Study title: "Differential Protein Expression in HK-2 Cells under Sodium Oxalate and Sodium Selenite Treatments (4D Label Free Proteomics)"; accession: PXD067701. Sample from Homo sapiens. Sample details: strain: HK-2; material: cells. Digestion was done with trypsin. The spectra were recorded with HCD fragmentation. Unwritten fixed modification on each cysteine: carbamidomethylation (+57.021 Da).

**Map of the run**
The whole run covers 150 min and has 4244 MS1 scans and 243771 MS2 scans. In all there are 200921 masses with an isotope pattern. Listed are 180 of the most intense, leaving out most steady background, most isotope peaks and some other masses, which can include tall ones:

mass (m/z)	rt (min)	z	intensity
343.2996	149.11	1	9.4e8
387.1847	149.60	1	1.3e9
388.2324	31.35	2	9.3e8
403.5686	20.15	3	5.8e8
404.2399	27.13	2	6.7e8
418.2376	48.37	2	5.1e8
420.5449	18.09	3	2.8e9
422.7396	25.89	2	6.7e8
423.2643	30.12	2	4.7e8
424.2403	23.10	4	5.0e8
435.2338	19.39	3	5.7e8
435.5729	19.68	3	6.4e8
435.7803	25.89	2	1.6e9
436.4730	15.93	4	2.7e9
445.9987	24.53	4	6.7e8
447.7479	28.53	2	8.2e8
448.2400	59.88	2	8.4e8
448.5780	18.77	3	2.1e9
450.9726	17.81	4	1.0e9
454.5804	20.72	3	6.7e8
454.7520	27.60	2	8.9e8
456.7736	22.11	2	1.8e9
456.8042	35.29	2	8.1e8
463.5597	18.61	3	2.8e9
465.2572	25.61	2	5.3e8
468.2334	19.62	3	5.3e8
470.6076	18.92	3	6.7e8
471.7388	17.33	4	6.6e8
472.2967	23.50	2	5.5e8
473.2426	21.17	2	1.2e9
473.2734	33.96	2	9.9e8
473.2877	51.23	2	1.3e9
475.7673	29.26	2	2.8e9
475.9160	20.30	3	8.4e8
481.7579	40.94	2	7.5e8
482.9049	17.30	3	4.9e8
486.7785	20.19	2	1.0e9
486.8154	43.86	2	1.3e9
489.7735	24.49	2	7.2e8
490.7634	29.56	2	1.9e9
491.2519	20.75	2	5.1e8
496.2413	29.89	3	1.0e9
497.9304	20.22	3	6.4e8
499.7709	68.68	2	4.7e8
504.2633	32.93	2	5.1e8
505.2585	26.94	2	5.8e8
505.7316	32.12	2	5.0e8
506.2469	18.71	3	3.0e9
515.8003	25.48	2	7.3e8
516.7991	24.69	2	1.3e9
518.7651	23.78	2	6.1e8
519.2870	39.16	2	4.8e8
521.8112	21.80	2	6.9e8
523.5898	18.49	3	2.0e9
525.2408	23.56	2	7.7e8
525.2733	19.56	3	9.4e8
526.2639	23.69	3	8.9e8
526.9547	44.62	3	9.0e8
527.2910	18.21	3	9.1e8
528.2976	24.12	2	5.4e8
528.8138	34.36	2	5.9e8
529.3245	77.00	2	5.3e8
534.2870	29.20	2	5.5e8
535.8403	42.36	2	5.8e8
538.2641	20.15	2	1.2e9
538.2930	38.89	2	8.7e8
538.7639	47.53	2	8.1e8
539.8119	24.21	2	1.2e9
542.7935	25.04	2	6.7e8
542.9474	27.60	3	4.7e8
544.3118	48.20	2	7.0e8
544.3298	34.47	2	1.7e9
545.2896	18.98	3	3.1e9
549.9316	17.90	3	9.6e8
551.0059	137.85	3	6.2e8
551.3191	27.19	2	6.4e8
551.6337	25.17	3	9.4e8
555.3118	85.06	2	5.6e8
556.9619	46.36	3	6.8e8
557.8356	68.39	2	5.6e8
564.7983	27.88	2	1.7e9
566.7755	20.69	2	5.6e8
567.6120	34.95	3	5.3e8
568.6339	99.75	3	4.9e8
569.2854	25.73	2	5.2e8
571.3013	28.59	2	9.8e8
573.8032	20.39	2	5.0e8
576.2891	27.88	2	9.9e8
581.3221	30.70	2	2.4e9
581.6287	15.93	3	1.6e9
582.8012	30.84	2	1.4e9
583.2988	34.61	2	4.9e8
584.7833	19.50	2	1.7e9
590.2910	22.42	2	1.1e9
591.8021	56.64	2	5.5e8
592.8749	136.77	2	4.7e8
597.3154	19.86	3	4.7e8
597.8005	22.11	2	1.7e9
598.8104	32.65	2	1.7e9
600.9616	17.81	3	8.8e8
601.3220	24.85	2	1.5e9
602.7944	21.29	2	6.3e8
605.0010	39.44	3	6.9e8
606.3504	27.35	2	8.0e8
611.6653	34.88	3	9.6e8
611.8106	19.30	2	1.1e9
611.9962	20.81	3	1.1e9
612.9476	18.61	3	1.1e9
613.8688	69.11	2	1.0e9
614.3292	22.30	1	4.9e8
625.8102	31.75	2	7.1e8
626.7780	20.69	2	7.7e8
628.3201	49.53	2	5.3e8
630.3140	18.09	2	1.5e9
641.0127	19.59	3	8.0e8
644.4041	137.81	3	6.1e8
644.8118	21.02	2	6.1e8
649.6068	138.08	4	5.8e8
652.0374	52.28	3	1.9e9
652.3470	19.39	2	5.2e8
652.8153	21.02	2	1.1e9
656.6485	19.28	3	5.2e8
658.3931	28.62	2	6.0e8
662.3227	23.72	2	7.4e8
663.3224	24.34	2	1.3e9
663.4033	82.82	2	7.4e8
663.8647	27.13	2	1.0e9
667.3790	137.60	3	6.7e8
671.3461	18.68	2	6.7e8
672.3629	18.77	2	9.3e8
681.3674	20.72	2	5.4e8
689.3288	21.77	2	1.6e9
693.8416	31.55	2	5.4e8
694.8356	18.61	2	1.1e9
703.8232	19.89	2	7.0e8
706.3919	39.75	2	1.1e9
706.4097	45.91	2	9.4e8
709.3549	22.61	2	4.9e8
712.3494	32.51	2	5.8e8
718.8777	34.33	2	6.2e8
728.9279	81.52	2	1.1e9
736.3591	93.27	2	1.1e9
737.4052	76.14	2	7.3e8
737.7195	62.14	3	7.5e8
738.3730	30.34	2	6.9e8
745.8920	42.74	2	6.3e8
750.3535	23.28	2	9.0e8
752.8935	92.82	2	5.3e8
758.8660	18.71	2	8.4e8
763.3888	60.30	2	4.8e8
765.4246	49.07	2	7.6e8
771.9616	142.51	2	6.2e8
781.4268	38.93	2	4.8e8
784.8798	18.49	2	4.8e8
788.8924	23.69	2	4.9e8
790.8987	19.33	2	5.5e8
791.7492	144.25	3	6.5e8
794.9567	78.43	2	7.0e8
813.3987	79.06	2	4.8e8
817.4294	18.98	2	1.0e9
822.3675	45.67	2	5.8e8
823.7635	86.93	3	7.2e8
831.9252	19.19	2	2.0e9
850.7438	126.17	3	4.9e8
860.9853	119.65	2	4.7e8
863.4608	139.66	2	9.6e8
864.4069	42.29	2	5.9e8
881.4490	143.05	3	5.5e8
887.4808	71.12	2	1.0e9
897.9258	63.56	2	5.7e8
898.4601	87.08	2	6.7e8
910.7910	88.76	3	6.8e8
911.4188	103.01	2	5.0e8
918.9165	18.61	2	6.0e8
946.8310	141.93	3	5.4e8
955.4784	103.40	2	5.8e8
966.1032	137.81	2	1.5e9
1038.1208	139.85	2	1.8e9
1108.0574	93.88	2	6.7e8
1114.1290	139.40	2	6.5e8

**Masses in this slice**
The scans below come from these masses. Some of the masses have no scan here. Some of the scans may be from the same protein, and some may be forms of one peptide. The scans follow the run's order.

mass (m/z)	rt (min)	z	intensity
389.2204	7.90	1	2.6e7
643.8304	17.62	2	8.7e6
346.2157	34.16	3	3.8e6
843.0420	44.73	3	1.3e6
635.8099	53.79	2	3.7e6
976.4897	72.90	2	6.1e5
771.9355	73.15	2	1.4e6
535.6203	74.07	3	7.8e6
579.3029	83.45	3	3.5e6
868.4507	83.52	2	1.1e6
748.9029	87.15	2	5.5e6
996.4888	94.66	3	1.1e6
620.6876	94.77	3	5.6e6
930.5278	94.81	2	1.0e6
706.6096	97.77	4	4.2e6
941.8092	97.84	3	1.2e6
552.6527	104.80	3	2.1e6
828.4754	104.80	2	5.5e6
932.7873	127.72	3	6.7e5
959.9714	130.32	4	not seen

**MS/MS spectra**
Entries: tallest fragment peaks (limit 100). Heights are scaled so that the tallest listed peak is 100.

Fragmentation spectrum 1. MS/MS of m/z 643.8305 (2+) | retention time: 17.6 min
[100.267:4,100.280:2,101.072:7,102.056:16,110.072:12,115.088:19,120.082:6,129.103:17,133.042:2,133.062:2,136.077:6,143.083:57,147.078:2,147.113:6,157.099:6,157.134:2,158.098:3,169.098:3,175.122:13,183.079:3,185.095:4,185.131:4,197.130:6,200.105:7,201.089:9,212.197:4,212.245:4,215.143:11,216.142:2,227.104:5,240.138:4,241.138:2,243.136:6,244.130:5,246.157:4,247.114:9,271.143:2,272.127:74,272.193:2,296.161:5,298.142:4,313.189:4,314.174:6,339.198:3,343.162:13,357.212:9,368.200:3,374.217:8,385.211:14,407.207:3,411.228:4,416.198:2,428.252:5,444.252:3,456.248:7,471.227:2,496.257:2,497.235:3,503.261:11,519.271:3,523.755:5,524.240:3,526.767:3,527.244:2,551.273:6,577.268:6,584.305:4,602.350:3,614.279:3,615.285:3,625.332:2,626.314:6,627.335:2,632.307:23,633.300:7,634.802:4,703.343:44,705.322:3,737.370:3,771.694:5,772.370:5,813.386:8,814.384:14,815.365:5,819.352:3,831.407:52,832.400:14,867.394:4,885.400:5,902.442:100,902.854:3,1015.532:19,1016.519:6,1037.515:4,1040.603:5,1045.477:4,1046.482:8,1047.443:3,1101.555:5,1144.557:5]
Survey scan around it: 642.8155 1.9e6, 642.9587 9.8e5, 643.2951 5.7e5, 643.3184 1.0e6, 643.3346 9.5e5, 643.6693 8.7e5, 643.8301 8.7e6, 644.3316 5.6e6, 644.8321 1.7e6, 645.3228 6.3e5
Assignment: AAEIAQAEEQAR
Confidence in the match: confident
From: SWI/SNF-related matrix-associated actin-dependent regulator of chromatin subfamily E member 1 (SMARCE1, Q969G3)
Identified fragments:
| m/z | ion |
|---|---|
| 101.072 | Q immonium |
| 102.056 | E immonium |
| 115.088 | a2 |
| 143.083 | b2 |
| 157.134 | IA-CO internal |
| 175.122 | y1 |
| 183.079 | AE-H2O internal |
| 185.131 | IA internal |
| 200.105 | AQ internal |
| 201.089 | AE internal |
| 215.143 | EI-CO internal |
| 243.136 | EI internal |
| 244.130 | a3 |
| 246.157 | y2 |
| 271.143 | AQA internal |
| 272.127 | b3 |
| 296.161 | AEI-H2O internal |
| 313.189 | IAQ internal |
| 314.174 | AEI internal |
| 343.162 | y6-H2O^2 |
| 374.217 | y3 |
| 385.211 | b4 |
| 407.207 | y7-H2O^2 |
| 416.198 | y7^2 |
| 428.252 | a5 |
| 456.248 | b5 |
| 503.261 | y4 |
| 584.305 | b6 |
| 615.285 | y5-NH3 |
| 632.307 | y5 |
| 703.343 | y6 |
| 813.386 | y7-H2O |
| 814.384 | y7-NH3 |
| 831.407 | y7 |
| 885.400 | y8-NH3 |
| 902.442 | y8 |
| 1015.532 | y9 |
| 1144.557 | y10 |

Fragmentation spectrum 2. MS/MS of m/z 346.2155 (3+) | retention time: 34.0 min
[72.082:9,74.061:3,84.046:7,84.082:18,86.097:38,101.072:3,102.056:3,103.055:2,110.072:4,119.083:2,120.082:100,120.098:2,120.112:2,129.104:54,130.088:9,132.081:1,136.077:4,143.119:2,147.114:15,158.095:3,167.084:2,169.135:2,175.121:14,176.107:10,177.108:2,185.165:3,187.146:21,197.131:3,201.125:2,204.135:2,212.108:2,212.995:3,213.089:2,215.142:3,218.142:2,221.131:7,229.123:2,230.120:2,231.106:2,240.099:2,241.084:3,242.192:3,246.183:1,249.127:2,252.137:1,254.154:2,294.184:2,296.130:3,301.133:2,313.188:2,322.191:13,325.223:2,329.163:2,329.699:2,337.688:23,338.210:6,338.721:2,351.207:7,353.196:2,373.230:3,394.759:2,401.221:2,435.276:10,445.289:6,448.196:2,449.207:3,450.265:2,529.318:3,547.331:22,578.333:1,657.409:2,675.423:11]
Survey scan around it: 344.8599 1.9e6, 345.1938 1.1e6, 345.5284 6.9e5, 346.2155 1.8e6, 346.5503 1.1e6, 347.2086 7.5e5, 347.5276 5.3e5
Assignment: FTIKPVGFK
Confidence in the match: confident
From: Integrin beta-3 (ITGB3, P05106)
Identified fragments:
| m/z | ion |
|---|---|
| 72.082 | V immonium |
| 74.061 | y1^2 |
| 84.082 | K-NH3 immonium |
| 86.097 | L/I immonium |
| 120.082 | F immonium |
| 129.104 | y1-H2O |
| 130.088 | y1-NH3 |
| 147.114 | y1 |
| 169.135 | PV-CO internal |
| 176.107 | y3^2 |
| 187.146 | TI-CO internal |
| 197.131 | PV internal |
| 215.142 | TI internal |
| 221.131 | a2 |
| 249.127 | b2 |
| 254.154 | PVG internal |
| 294.184 | y2 |
| 329.699 | y6-NH3^2 |
| 338.210 | y6^2 |
| 351.207 | y3 |
| 394.759 | y7^2 |
| 401.221 | PVGF internal |
| 445.289 | y8^2 |
| 547.331 | y5 |
| 675.423 | y6 |

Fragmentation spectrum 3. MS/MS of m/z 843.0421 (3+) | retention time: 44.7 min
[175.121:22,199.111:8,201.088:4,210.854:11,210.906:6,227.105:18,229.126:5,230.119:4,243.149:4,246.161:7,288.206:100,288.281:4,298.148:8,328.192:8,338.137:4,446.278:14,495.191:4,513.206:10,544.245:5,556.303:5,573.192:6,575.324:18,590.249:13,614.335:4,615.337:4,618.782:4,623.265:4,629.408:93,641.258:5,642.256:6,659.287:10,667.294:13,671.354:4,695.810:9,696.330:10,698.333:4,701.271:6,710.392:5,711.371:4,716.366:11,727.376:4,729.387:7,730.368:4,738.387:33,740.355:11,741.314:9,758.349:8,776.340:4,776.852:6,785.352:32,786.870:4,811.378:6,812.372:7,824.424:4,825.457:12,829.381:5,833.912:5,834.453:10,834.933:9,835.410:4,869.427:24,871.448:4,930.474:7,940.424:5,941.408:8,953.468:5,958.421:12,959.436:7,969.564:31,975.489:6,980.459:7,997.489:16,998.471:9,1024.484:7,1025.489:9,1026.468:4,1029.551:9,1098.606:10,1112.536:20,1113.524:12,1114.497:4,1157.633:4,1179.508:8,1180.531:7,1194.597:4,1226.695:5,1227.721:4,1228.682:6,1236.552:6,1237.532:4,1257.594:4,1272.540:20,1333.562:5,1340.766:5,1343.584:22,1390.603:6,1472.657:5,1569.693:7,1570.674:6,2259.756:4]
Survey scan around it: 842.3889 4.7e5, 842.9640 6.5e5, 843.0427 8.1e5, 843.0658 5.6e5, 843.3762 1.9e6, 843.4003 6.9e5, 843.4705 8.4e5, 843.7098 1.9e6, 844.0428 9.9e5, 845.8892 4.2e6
Assignment: EGENTQVAEPEACDQMYESLAR
Confidence in the match: fairly confident
From: Ubiquinol-cytochrome c reductase complex assembly factor 2 (UQCC2, Q9BRT2)
Identified fragments:
| m/z | ion |
|---|---|
| 175.121 | y1 |
| 246.161 | y2 |
| 446.278 | y4 |
| 513.206 | b5-H2O |
| 575.324 | y5 |
| 641.258 | b6-H2O |
| 738.387 | y6 |
| 741.314 | b7-NH3 |
| 758.349 | b7 |
| 776.340 | y13-H2O^2 |
| 785.352 | y13^2 |
| 811.378 | b8-H2O |
| 829.381 | b8 |
| 869.427 | y7 |
| 940.424 | b9-H2O |
| 941.408 | b9-NH3 |
| 958.421 | b9 |
| 980.459 | y8-NH3 |
| 997.489 | y8 |
| 1237.532 | b12-H2O |
| 1272.540 | y10 |
| 1343.584 | y11 |
| 1569.693 | y13 |
Likely co-fragmented peptide: THCLALQEALGPGPGPTGDDDYSR, 3+, precursor 843.07. Ions: b7 824.424, b8 953.468, y11 1179.508, y14 1390.603

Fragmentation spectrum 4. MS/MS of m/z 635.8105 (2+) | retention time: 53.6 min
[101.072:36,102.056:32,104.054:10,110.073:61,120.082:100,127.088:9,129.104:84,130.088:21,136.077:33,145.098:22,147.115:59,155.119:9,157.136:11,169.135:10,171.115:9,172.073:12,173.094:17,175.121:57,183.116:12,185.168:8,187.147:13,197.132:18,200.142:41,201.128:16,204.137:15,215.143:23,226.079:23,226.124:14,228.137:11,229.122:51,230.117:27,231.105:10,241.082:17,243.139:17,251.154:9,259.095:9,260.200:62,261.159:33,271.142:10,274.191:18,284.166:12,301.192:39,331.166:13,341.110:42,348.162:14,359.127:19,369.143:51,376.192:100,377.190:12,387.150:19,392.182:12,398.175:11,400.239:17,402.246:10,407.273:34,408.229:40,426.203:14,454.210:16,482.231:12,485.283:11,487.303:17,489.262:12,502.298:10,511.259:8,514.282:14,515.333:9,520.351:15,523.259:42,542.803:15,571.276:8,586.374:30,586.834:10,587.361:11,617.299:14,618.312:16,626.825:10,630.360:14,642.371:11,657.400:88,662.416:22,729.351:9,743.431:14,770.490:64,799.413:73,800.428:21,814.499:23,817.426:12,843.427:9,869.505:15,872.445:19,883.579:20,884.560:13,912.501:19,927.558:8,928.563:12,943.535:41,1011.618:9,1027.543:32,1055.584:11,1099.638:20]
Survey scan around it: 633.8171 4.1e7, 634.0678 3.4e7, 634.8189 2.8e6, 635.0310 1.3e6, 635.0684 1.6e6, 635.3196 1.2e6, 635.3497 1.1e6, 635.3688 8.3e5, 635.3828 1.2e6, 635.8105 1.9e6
Assignment: ENDLYIDFGGK
Confidence in the match: confident
From: Small ribosomal subunit protein bS1m (MRPS28, Q9Y2Q9)
Identified fragments:
| m/z | ion |
|---|---|
| 102.056 | a1 |
| 120.082 | F immonium |
| 129.104 | y1-H2O |
| 130.088 | y1-NH3 |
| 136.077 | Y immonium |
| 147.115 | y1 |
| 204.137 | y2 |
| 261.159 | y3 |
| 341.110 | b3-H2O |
| 359.127 | b3 |
| 376.192 | IDF internal |
| 408.229 | y4 |
| 523.259 | y5 |
| 799.413 | y7 |
| 912.501 | y8 |

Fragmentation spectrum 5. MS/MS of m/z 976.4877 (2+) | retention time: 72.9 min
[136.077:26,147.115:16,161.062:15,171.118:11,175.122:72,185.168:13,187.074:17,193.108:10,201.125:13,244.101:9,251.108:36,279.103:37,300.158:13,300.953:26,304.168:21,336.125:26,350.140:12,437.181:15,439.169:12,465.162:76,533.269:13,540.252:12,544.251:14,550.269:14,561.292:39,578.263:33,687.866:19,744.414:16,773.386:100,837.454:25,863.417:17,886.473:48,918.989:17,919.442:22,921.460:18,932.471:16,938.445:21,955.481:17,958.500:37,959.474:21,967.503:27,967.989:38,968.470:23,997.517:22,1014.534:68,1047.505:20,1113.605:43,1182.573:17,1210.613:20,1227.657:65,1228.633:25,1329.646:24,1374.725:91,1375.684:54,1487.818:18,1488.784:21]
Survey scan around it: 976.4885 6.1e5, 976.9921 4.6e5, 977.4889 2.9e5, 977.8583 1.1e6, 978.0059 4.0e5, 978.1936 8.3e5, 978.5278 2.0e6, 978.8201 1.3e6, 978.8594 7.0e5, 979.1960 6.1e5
Assignment: DYGEIFNVQLPDKEER
Confidence in the match: confident
From: ATPase family AAA domain-containing protein 2 (ATAD2, Q6PL18)
Identified fragments:
| m/z | ion |
|---|---|
| 136.077 | Y immonium |
| 175.122 | y1 |
| 187.074 | GE internal |
| 251.108 | a2 |
| 279.103 | b2 |
| 300.158 | GEI internal |
| 304.168 | y2 |
| 336.125 | b3 |
| 350.140 | YGE internal |
| 465.162 | b4 |
| 578.263 | b5 |
| 687.866 | y11^2 |
| 744.414 | y12^2 |
| 773.386 | y6 |
| 837.454 | y14^2 |
| 886.473 | y7 |
| 918.989 | y15^2 |
| 938.445 | b8 |
| 967.989 | prec-NH3^2 |
| 997.517 | y8-NH3 |
| 1014.534 | y8 |
| 1113.605 | y9 |
| 1210.613 | y10-NH3 |
| 1227.657 | y10 |
| 1374.725 | y11 |
| 1487.818 | y12 |

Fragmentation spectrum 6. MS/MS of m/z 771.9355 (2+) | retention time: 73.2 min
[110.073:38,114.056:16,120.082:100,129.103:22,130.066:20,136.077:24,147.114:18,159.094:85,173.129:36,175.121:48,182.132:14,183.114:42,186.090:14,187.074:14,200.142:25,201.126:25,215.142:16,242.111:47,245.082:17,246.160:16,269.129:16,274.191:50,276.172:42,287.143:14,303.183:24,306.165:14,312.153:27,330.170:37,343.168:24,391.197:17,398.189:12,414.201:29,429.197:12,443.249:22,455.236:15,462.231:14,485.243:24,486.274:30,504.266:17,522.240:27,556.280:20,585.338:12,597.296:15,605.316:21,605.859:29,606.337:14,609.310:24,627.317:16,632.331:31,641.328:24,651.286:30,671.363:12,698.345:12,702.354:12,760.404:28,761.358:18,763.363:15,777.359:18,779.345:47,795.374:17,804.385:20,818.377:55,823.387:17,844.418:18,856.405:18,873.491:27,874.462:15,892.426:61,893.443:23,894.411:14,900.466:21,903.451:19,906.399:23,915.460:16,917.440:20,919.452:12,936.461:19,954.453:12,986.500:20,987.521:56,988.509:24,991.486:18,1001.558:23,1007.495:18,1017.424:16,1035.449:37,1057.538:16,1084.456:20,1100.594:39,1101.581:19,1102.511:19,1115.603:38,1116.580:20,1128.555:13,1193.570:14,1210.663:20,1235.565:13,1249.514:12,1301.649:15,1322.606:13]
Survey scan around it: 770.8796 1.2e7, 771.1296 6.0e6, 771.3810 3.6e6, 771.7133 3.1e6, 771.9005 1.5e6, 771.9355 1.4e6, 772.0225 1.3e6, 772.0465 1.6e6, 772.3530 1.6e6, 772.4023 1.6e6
Assignment: ISEILSESVVPDVR
Confidence in the match: confident
From: SWI/SNF-related matrix-associated actin-dependent regulator of chromatin subfamily E member 1 (SMARCE1, Q969G3)
Identified fragments:
| m/z | ion |
|---|---|
| 173.129 | a2 |
| 175.121 | y1 |
| 183.114 | b2-H2O |
| 201.126 | b2 |
| 274.191 | y2 |
| 312.153 | b3-H2O |
| 330.170 | b3 |
| 443.249 | b4 |
| 486.274 | y4 |
| 585.338 | y5 |
| 987.521 | y9 |
| 1100.594 | y10 |

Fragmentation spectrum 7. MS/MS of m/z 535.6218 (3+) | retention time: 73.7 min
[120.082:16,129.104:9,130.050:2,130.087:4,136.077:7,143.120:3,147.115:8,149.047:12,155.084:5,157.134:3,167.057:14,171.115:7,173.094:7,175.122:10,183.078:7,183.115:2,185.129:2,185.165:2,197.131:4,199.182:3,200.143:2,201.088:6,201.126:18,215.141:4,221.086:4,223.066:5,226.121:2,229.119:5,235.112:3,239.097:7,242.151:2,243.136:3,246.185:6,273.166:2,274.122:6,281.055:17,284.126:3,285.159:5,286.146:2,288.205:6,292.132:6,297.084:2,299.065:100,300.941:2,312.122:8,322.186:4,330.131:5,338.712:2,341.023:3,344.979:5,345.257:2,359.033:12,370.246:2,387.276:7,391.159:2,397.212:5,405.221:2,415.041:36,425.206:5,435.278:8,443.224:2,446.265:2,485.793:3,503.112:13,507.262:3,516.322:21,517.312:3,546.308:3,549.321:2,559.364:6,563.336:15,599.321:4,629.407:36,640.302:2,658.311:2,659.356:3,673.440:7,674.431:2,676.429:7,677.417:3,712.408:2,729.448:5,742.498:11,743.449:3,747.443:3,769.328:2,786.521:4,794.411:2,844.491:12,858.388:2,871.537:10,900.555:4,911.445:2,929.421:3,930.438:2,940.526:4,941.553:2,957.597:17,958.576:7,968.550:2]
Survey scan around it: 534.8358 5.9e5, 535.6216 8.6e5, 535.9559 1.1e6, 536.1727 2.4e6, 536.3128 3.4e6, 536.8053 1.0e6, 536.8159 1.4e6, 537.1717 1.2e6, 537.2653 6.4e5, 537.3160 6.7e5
Assignment: EDDKVAEAAIQIFR
Confidence in the match: leaning
From: Sister chromatid cohesion protein PDS5 homolog A (PDS5A, Q29RF7), if the peptide is right
Identified fragments:
| m/z | ion |
|---|---|
| 120.082 | F immonium |
| 175.122 | y1 |
| 322.186 | y2 |
| 338.712 | y5^2 |
| 435.278 | y3 |
| 546.308 | y4-NH3 |
| 563.336 | y4 |
| 640.302 | b6-H2O |
| 658.311 | b6 |
| 747.443 | y6 |
| 769.328 | b7-H2O |
| 858.388 | b8 |
| 929.421 | b9 |

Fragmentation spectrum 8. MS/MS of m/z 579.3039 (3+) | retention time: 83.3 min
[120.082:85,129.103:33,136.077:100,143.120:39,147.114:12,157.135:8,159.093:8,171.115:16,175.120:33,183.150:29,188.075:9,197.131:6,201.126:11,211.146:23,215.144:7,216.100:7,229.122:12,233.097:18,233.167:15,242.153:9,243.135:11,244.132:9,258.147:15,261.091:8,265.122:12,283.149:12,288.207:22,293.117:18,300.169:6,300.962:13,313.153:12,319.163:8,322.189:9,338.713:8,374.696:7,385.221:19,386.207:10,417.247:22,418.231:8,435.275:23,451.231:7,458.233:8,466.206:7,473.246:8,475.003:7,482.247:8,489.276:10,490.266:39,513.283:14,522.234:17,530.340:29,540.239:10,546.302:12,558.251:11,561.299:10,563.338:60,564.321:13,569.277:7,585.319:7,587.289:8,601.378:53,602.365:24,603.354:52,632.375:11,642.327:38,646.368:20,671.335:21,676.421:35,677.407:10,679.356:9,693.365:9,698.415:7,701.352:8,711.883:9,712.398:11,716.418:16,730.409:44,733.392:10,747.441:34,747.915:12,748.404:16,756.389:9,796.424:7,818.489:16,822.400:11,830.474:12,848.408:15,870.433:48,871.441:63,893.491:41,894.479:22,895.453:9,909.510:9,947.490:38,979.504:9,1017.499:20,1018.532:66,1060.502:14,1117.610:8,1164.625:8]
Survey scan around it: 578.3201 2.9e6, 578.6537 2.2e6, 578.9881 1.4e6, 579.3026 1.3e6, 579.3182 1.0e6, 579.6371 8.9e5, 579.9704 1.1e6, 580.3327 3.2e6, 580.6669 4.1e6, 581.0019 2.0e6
Assignment: MEDDKVAEAAIQIFR
Confidence in the match: confident
From: Sister chromatid cohesion protein PDS5 homolog A (PDS5A, Q29RF7)
Identified fragments:
| m/z | ion |
|---|---|
| 120.082 | F immonium |
| 175.120 | y1 |
| 233.097 | a2 |
| 261.091 | b2 |
| 322.189 | y2 |
| 338.713 | y5^2 |
| 435.275 | y3 |
| 522.234 | b10-NH3^2 |
| 546.302 | y4-NH3 |
| 563.338 | y4 |
| 587.289 | b11^2 |
| 676.421 | y5 |
| 747.441 | y6 |
| 818.489 | y7 |
Likely co-fragmented peptide: RLDQELDFILSQQK, 3+, precursor 578.32. Ions: y1 147.114, b3 385.221, y4 490.266, b4 513.283, y5 603.354, b5 642.327, b7 870.433, b8 1017.499

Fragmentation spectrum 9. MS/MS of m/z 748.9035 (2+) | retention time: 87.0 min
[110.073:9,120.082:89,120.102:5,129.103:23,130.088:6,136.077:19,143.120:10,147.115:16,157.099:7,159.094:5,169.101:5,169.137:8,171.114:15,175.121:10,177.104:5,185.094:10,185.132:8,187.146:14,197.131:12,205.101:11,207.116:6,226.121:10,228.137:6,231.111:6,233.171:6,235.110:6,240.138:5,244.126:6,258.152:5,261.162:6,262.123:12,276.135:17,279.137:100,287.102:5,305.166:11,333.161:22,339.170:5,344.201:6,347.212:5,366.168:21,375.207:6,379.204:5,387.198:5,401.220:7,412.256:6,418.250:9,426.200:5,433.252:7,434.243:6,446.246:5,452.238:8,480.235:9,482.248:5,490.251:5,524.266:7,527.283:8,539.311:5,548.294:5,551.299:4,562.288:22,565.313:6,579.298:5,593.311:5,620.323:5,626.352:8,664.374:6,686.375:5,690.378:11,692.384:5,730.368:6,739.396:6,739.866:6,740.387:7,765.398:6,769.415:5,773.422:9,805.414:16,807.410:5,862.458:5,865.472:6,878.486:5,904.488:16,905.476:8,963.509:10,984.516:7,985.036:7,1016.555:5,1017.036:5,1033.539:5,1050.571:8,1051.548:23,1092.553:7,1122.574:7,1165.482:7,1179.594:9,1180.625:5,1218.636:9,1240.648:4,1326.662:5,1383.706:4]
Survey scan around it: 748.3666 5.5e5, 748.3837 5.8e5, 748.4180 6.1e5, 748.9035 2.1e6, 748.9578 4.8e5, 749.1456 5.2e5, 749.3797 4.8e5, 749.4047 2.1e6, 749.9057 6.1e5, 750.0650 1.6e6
Assignment: IGFGAFVDKPVSPY
Confidence in the match: confident
From: Integrin beta-3 (ITGB3, P05106)
Identified fragments:
| m/z | ion |
|---|---|
| 120.082 | F immonium |
| 136.077 | Y immonium |
| 143.120 | a2 |
| 157.099 | SP-CO internal |
| 169.137 | PV-CO internal |
| 171.114 | b2 |
| 185.094 | SP internal |
| 197.131 | PV internal |
| 276.135 | FGA internal |
| 279.137 | y2 |
| 333.161 | GFGA internal |
| 347.212 | a4 |
| 366.168 | y3 |
| 375.207 | b4 |
| 412.256 | KPVS internal |
| 418.250 | a5 |
| 446.246 | b5 |
| 562.288 | y5 |
| 565.313 | a6 |
| 593.311 | b6 |
| 690.378 | y6 |
| 692.384 | b7 |
| 740.387 | prec-NH3^2 |
| 805.414 | y7 |
| 807.410 | b8 |
| 904.488 | y8 |
| 1033.539 | y9-H2O |
| 1051.548 | y9 |
| 1122.574 | y10 |
| 1179.594 | y11 |
| 1218.636 | b12 |
| 1326.662 | y12 |
| 1383.706 | y13 |

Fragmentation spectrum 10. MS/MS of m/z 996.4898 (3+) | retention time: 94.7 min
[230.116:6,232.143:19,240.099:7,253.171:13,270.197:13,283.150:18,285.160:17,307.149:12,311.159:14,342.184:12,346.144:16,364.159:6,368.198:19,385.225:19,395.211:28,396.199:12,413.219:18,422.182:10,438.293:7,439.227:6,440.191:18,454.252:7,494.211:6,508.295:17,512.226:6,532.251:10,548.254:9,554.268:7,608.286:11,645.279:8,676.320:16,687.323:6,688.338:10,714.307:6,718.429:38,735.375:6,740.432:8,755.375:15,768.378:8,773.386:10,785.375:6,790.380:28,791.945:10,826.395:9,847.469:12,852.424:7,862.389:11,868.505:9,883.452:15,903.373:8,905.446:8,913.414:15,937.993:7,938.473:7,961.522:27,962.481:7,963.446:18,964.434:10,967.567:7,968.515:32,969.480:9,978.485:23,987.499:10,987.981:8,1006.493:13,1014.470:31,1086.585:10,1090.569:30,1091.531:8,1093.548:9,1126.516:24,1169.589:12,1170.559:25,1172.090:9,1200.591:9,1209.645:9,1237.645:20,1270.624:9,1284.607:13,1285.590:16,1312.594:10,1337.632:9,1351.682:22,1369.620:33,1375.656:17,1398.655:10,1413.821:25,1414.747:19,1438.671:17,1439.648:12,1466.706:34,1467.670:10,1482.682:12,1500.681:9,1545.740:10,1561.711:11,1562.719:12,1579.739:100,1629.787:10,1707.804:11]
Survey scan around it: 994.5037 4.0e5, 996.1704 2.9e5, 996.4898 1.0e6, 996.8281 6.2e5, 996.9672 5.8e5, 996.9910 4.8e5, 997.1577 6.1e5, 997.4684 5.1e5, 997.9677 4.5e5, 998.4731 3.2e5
Assignment: LRPPYQISMCELGSANGVTSAFSVDCK
Confidence in the match: fairly confident
From: Vesicle-trafficking protein SEC22a (SEC22A, Q96IW7)
Identified fragments:
| m/z | ion |
|---|---|
| 253.171 | b2-NH3 |
| 270.197 | b2 |
| 307.149 | y2 |
| 422.182 | y3 |
| 548.254 | y10-H2O^2 |
| 608.286 | y5 |
| 688.338 | b11^2 |
| 773.386 | b13^2 |
| 826.395 | y7 |
| 852.424 | b15^2 |
| 862.389 | y17-H2O^2 |
| 868.505 | b7 |
| 913.414 | y8 |
| 978.485 | b18-H2O^2 |
| 987.499 | b18^2 |
| 1014.470 | y9 |
| 1086.585 | b9 |
| 1170.559 | y11 |
| 1284.607 | y12 |
| 1337.632 | y13-H2O |
| 1375.656 | b11 |
| 1482.682 | y15-NH3 |
| 1545.740 | b13 |

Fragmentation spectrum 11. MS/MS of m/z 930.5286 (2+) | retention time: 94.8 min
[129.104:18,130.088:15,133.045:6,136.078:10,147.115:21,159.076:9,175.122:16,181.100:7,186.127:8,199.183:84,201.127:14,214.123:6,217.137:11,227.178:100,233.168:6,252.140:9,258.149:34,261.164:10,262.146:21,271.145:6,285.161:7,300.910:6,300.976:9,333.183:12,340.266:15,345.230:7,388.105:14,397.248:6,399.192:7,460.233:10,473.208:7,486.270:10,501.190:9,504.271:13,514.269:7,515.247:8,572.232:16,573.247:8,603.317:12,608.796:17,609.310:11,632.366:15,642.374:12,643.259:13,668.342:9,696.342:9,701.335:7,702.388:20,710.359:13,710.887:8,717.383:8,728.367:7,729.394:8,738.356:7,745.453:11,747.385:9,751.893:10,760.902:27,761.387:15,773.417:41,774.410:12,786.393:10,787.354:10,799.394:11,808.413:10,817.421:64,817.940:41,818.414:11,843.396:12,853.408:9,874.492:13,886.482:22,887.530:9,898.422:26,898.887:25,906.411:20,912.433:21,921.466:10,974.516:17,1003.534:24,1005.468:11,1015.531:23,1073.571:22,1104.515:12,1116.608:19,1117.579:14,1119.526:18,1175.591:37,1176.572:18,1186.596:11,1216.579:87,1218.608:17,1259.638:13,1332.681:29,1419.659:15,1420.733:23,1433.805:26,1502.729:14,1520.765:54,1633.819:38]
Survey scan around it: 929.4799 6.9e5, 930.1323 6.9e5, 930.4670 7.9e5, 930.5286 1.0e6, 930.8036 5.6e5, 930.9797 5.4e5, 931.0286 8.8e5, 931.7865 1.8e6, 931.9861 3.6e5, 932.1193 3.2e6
Assignment: LILSTDTLEELKEIDK
Confidence in the match: confident
From: Ubiquinol-cytochrome c reductase complex assembly factor 2 (UQCC2, Q9BRT2)
Identified fragments:
| m/z | ion |
|---|---|
| 129.104 | y1-H2O |
| 130.088 | y1-NH3 |
| 147.115 | y1 |
| 199.183 | a2 |
| 227.178 | b2 |
| 262.146 | y2 |
| 340.266 | b3 |
| 504.271 | y4 |
| 632.366 | y5 |
| 717.383 | y12^2 |
| 745.453 | y6 |
| 751.893 | y13-H2O^2 |
| 760.902 | y13^2 |
| 808.413 | y14-H2O^2 |
| 817.421 | y14^2 |
| 874.492 | y7 |
| 1003.534 | y8 |
| 1116.608 | y9 |
| 1332.681 | y11 |
| 1502.729 | y13-H2O |
| 1520.765 | y13 |

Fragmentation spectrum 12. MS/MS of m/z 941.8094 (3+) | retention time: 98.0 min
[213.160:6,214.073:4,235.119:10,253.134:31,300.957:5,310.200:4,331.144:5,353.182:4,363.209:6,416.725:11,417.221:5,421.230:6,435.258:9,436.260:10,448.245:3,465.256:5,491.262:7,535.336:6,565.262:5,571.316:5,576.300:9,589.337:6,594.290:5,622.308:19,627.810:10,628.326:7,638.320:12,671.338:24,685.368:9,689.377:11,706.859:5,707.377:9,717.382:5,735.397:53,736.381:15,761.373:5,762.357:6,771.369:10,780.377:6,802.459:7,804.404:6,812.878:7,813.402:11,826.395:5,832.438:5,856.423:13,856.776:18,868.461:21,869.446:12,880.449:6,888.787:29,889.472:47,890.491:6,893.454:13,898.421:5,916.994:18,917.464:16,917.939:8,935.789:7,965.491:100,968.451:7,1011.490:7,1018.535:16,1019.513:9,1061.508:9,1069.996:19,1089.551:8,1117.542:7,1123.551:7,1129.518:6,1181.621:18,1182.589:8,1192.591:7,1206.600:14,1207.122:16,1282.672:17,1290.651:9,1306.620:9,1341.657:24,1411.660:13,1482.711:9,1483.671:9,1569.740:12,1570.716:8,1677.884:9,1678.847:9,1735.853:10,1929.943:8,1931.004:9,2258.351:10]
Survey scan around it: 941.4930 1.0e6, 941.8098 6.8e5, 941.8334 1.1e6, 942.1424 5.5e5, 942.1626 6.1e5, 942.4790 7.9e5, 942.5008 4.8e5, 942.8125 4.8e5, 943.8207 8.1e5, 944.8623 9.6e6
Assignment: VLSFTHPTSFHSAETYESLLQCLR
Confidence in the match: fairly confident
From: Sister chromatid cohesion protein PDS5 homolog A (PDS5A, Q29RF7)
Identified fragments:
| m/z | ion |
|---|---|
| 213.160 | b2 |
| 576.300 | y4 |
| 627.810 | b11^2 |
| 671.338 | b12^2 |
| 685.368 | b6 |
| 689.377 | y5 |
| 706.859 | b13^2 |
| 762.357 | b14-H2O^2 |
| 771.369 | b14^2 |
| 802.459 | y6 |
| 812.878 | b15-H2O^2 |
| 935.789 | prec-H2O^3 |
| 1018.535 | y8 |
| 1061.508 | y18-NH3^2 |
| 1069.996 | y18^2 |
| 1129.518 | y19-H2O^2 |
| 1181.621 | y9 |
| 1341.657 | b12 |
| 1411.660 | y11 |
| 1482.711 | y12 |
| 1569.740 | y13 |

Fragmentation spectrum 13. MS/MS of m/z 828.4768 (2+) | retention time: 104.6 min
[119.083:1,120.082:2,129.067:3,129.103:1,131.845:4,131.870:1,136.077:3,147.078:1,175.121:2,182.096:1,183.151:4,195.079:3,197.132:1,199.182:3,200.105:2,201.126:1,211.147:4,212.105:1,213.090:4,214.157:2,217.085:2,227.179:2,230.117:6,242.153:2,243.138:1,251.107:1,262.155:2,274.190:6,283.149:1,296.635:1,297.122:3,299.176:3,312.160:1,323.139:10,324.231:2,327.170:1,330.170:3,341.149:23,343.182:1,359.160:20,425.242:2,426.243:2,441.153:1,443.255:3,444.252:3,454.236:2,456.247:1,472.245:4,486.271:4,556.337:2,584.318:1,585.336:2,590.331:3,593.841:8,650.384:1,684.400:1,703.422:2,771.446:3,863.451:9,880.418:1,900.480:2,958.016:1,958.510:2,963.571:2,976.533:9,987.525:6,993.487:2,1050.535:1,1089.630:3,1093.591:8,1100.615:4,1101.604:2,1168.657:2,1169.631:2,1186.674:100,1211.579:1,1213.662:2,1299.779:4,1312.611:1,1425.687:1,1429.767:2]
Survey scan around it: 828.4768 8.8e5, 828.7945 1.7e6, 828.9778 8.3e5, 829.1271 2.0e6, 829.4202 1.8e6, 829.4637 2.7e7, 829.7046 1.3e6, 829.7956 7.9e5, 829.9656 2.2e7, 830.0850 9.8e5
Relative to scan 6, this peptide measures about 113.08 Da heavier. Shared peaks include that scan's y1, y2, y4, y5, y9 and y10. Moved by the same mass: that scan's b3 to 443.255 (b4 here), b4 to 556.337 (b5 here).
Assignment: LISEILSESVVPDVR
Confidence in the match: fairly confident
From: SWI/SNF-related matrix-associated actin-dependent regulator of chromatin subfamily E member 1 (SMARCE1, Q969G3)
Identified fragments:
| m/z | ion |
|---|---|
| 175.121 | y1 |
| 199.182 | a2 |
| 227.179 | b2 |
| 274.190 | y2 |
| 425.242 | b4-H2O |
| 443.255 | b4 |
| 486.271 | y4 |
| 556.337 | b5 |
| 585.336 | y5 |
| 684.400 | y6 |
| 771.446 | y7 |
| 900.480 | y8 |
| 987.525 | y9 |
| 1100.615 | y10 |
| 1213.662 | y11 |
| 1429.767 | y13 |

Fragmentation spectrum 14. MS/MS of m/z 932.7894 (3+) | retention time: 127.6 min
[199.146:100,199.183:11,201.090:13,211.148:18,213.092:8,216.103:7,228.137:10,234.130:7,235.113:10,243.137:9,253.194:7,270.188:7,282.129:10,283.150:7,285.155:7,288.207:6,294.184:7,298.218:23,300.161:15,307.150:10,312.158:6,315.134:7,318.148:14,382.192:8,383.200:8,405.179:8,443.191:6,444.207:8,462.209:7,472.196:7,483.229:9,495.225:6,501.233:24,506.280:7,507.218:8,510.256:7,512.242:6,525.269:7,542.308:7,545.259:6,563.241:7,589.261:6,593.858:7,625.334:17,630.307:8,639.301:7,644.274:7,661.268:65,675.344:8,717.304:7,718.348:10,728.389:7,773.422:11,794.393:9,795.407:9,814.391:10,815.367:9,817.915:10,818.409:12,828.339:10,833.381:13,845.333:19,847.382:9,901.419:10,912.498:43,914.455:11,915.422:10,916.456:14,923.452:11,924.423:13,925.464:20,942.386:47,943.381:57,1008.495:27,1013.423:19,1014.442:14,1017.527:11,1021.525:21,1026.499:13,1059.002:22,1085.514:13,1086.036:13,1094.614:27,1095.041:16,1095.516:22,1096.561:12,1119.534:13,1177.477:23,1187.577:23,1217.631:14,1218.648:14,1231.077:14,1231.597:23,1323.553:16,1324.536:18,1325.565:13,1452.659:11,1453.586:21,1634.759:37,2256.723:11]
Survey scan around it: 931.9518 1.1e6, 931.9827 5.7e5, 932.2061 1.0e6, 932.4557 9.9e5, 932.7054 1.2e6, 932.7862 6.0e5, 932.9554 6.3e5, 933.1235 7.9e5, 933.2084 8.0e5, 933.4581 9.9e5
Assignment: TSFSWATPFHPCLENPALDLSSYR
Confidence in the match: fairly confident
From: Protein Shroom4 (SHROOM4, Q9ULL8)
Identified fragments:
| m/z | ion |
|---|---|
| 318.148 | b3-H2O |
| 405.179 | b4-H2O |
| 495.225 | y4-NH3 |
| 512.242 | y4 |
| 625.334 | y5 |
| 630.307 | b11^2 |
| 1008.495 | y17^2 |
| 1021.525 | y9 |
| 1059.002 | y18^2 |
| 1085.514 | y19-H2O^2 |
| 1086.036 | y19-NH3^2 |
| 1187.577 | y20^2 |
| 1231.077 | y21^2 |
| 1634.759 | y14 |

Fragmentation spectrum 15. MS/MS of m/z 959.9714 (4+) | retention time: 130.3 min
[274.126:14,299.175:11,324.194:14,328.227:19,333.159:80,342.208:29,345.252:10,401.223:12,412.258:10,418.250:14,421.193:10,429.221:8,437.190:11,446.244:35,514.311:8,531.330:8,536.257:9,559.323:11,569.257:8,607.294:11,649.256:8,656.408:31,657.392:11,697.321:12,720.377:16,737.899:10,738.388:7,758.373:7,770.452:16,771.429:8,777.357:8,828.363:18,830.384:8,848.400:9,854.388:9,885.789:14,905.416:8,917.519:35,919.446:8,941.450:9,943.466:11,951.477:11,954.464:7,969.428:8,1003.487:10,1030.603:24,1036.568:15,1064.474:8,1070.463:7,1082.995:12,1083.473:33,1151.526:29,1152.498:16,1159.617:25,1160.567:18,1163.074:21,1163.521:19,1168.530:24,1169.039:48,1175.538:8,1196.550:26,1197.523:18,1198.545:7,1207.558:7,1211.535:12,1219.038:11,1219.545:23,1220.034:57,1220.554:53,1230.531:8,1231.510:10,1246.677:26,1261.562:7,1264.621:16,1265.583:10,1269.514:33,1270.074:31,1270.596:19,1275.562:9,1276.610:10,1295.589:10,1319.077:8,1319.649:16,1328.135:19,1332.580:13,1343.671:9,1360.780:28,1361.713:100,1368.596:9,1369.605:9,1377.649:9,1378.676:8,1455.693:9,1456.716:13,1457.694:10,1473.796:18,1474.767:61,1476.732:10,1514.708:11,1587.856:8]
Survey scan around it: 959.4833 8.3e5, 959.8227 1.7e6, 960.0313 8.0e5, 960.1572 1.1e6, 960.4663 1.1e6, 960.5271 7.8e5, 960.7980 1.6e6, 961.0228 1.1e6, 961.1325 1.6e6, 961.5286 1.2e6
Assignment: LAQEPCYHEIITPEQFQLCALVINDECYQVR
Confidence in the match: fairly confident
From: Sister chromatid cohesion protein PDS5 homolog A (PDS5A, Q29RF7)
Identified fragments:
| m/z | ion |
|---|---|
| 854.388 | y6 |
| 905.416 | b15^2 |
| 969.428 | y7 |
| 1083.473 | y8 |
| 1175.538 | y28^3 |
| 1196.550 | y9 |
| 1295.589 | y10 |
| 1455.693 | b12 |

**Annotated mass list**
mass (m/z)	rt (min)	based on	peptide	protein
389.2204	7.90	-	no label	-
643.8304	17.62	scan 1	AAEIAQAEEQAR	SMARCE1
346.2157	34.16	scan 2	FTIKPVGFK	ITGB3
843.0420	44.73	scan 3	EGENTQVAEPEACDQMYESLAR	UQCC2
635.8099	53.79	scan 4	ENDLYIDFGGK	MRPS28
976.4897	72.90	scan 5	DYGEIFNVQLPDKEER	ATAD2
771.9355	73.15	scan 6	ISEILSESVVPDVR	SMARCE1
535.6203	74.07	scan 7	EDDKVAEAAIQIFR (uncertain)	PDS5A, if the peptide is right
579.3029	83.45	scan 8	MEDDKVAEAAIQIFR	PDS5A
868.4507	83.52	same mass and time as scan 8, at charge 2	MEDDKVAEAAIQIFR	PDS5A
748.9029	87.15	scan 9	IGFGAFVDKPVSPY	ITGB3
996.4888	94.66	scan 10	LRPPYQISMCELGSANGVTSAFSVDCK	SEC22A
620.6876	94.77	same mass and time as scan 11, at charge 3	LILSTDTLEELKEIDK	UQCC2
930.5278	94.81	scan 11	LILSTDTLEELKEIDK	UQCC2
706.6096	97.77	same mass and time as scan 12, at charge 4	VLSFTHPTSFHSAETYESLLQCLR	PDS5A
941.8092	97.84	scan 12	VLSFTHPTSFHSAETYESLLQCLR	PDS5A
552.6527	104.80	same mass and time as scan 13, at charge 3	LISEILSESVVPDVR	SMARCE1
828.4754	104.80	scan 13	LISEILSESVVPDVR	SMARCE1
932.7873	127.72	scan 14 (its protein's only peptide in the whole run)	TSFSWATPFHPCLENPALDLSSYR	SHROOM4 (rests on one peptide)
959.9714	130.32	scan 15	LAQEPCYHEIITPEQFQLCALVINDECYQVR	PDS5A

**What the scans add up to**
- Scans 1, 6 and 13: 3 peptides of SWI/SNF-related matrix-associated actin-dependent regulator of chromatin subfamily E member 1 (SMARCE1, Q969G3). These scans cover residues 202-216 and 286-297 of its 411 residues.
- Scans 2 and 9: 2 peptides of Integrin beta-3 (ITGB3, P05106). These scans cover residues 177-190 and 440-448 of its 788 residues.
- Scans 3 and 11: 2 peptides of Ubiquinol-cytochrome c reductase complex assembly factor 2 (UQCC2, Q9BRT2). These scans cover residues 41-62 and 90-105 of its 126 residues.
- Scans 8, 12 and 15: 3 peptides of Sister chromatid cohesion protein PDS5 homolog A (PDS5A, Q29RF7). These scans cover residues 665-703 and 899-929 of its 1337 residues. Scan 7 may belong here too.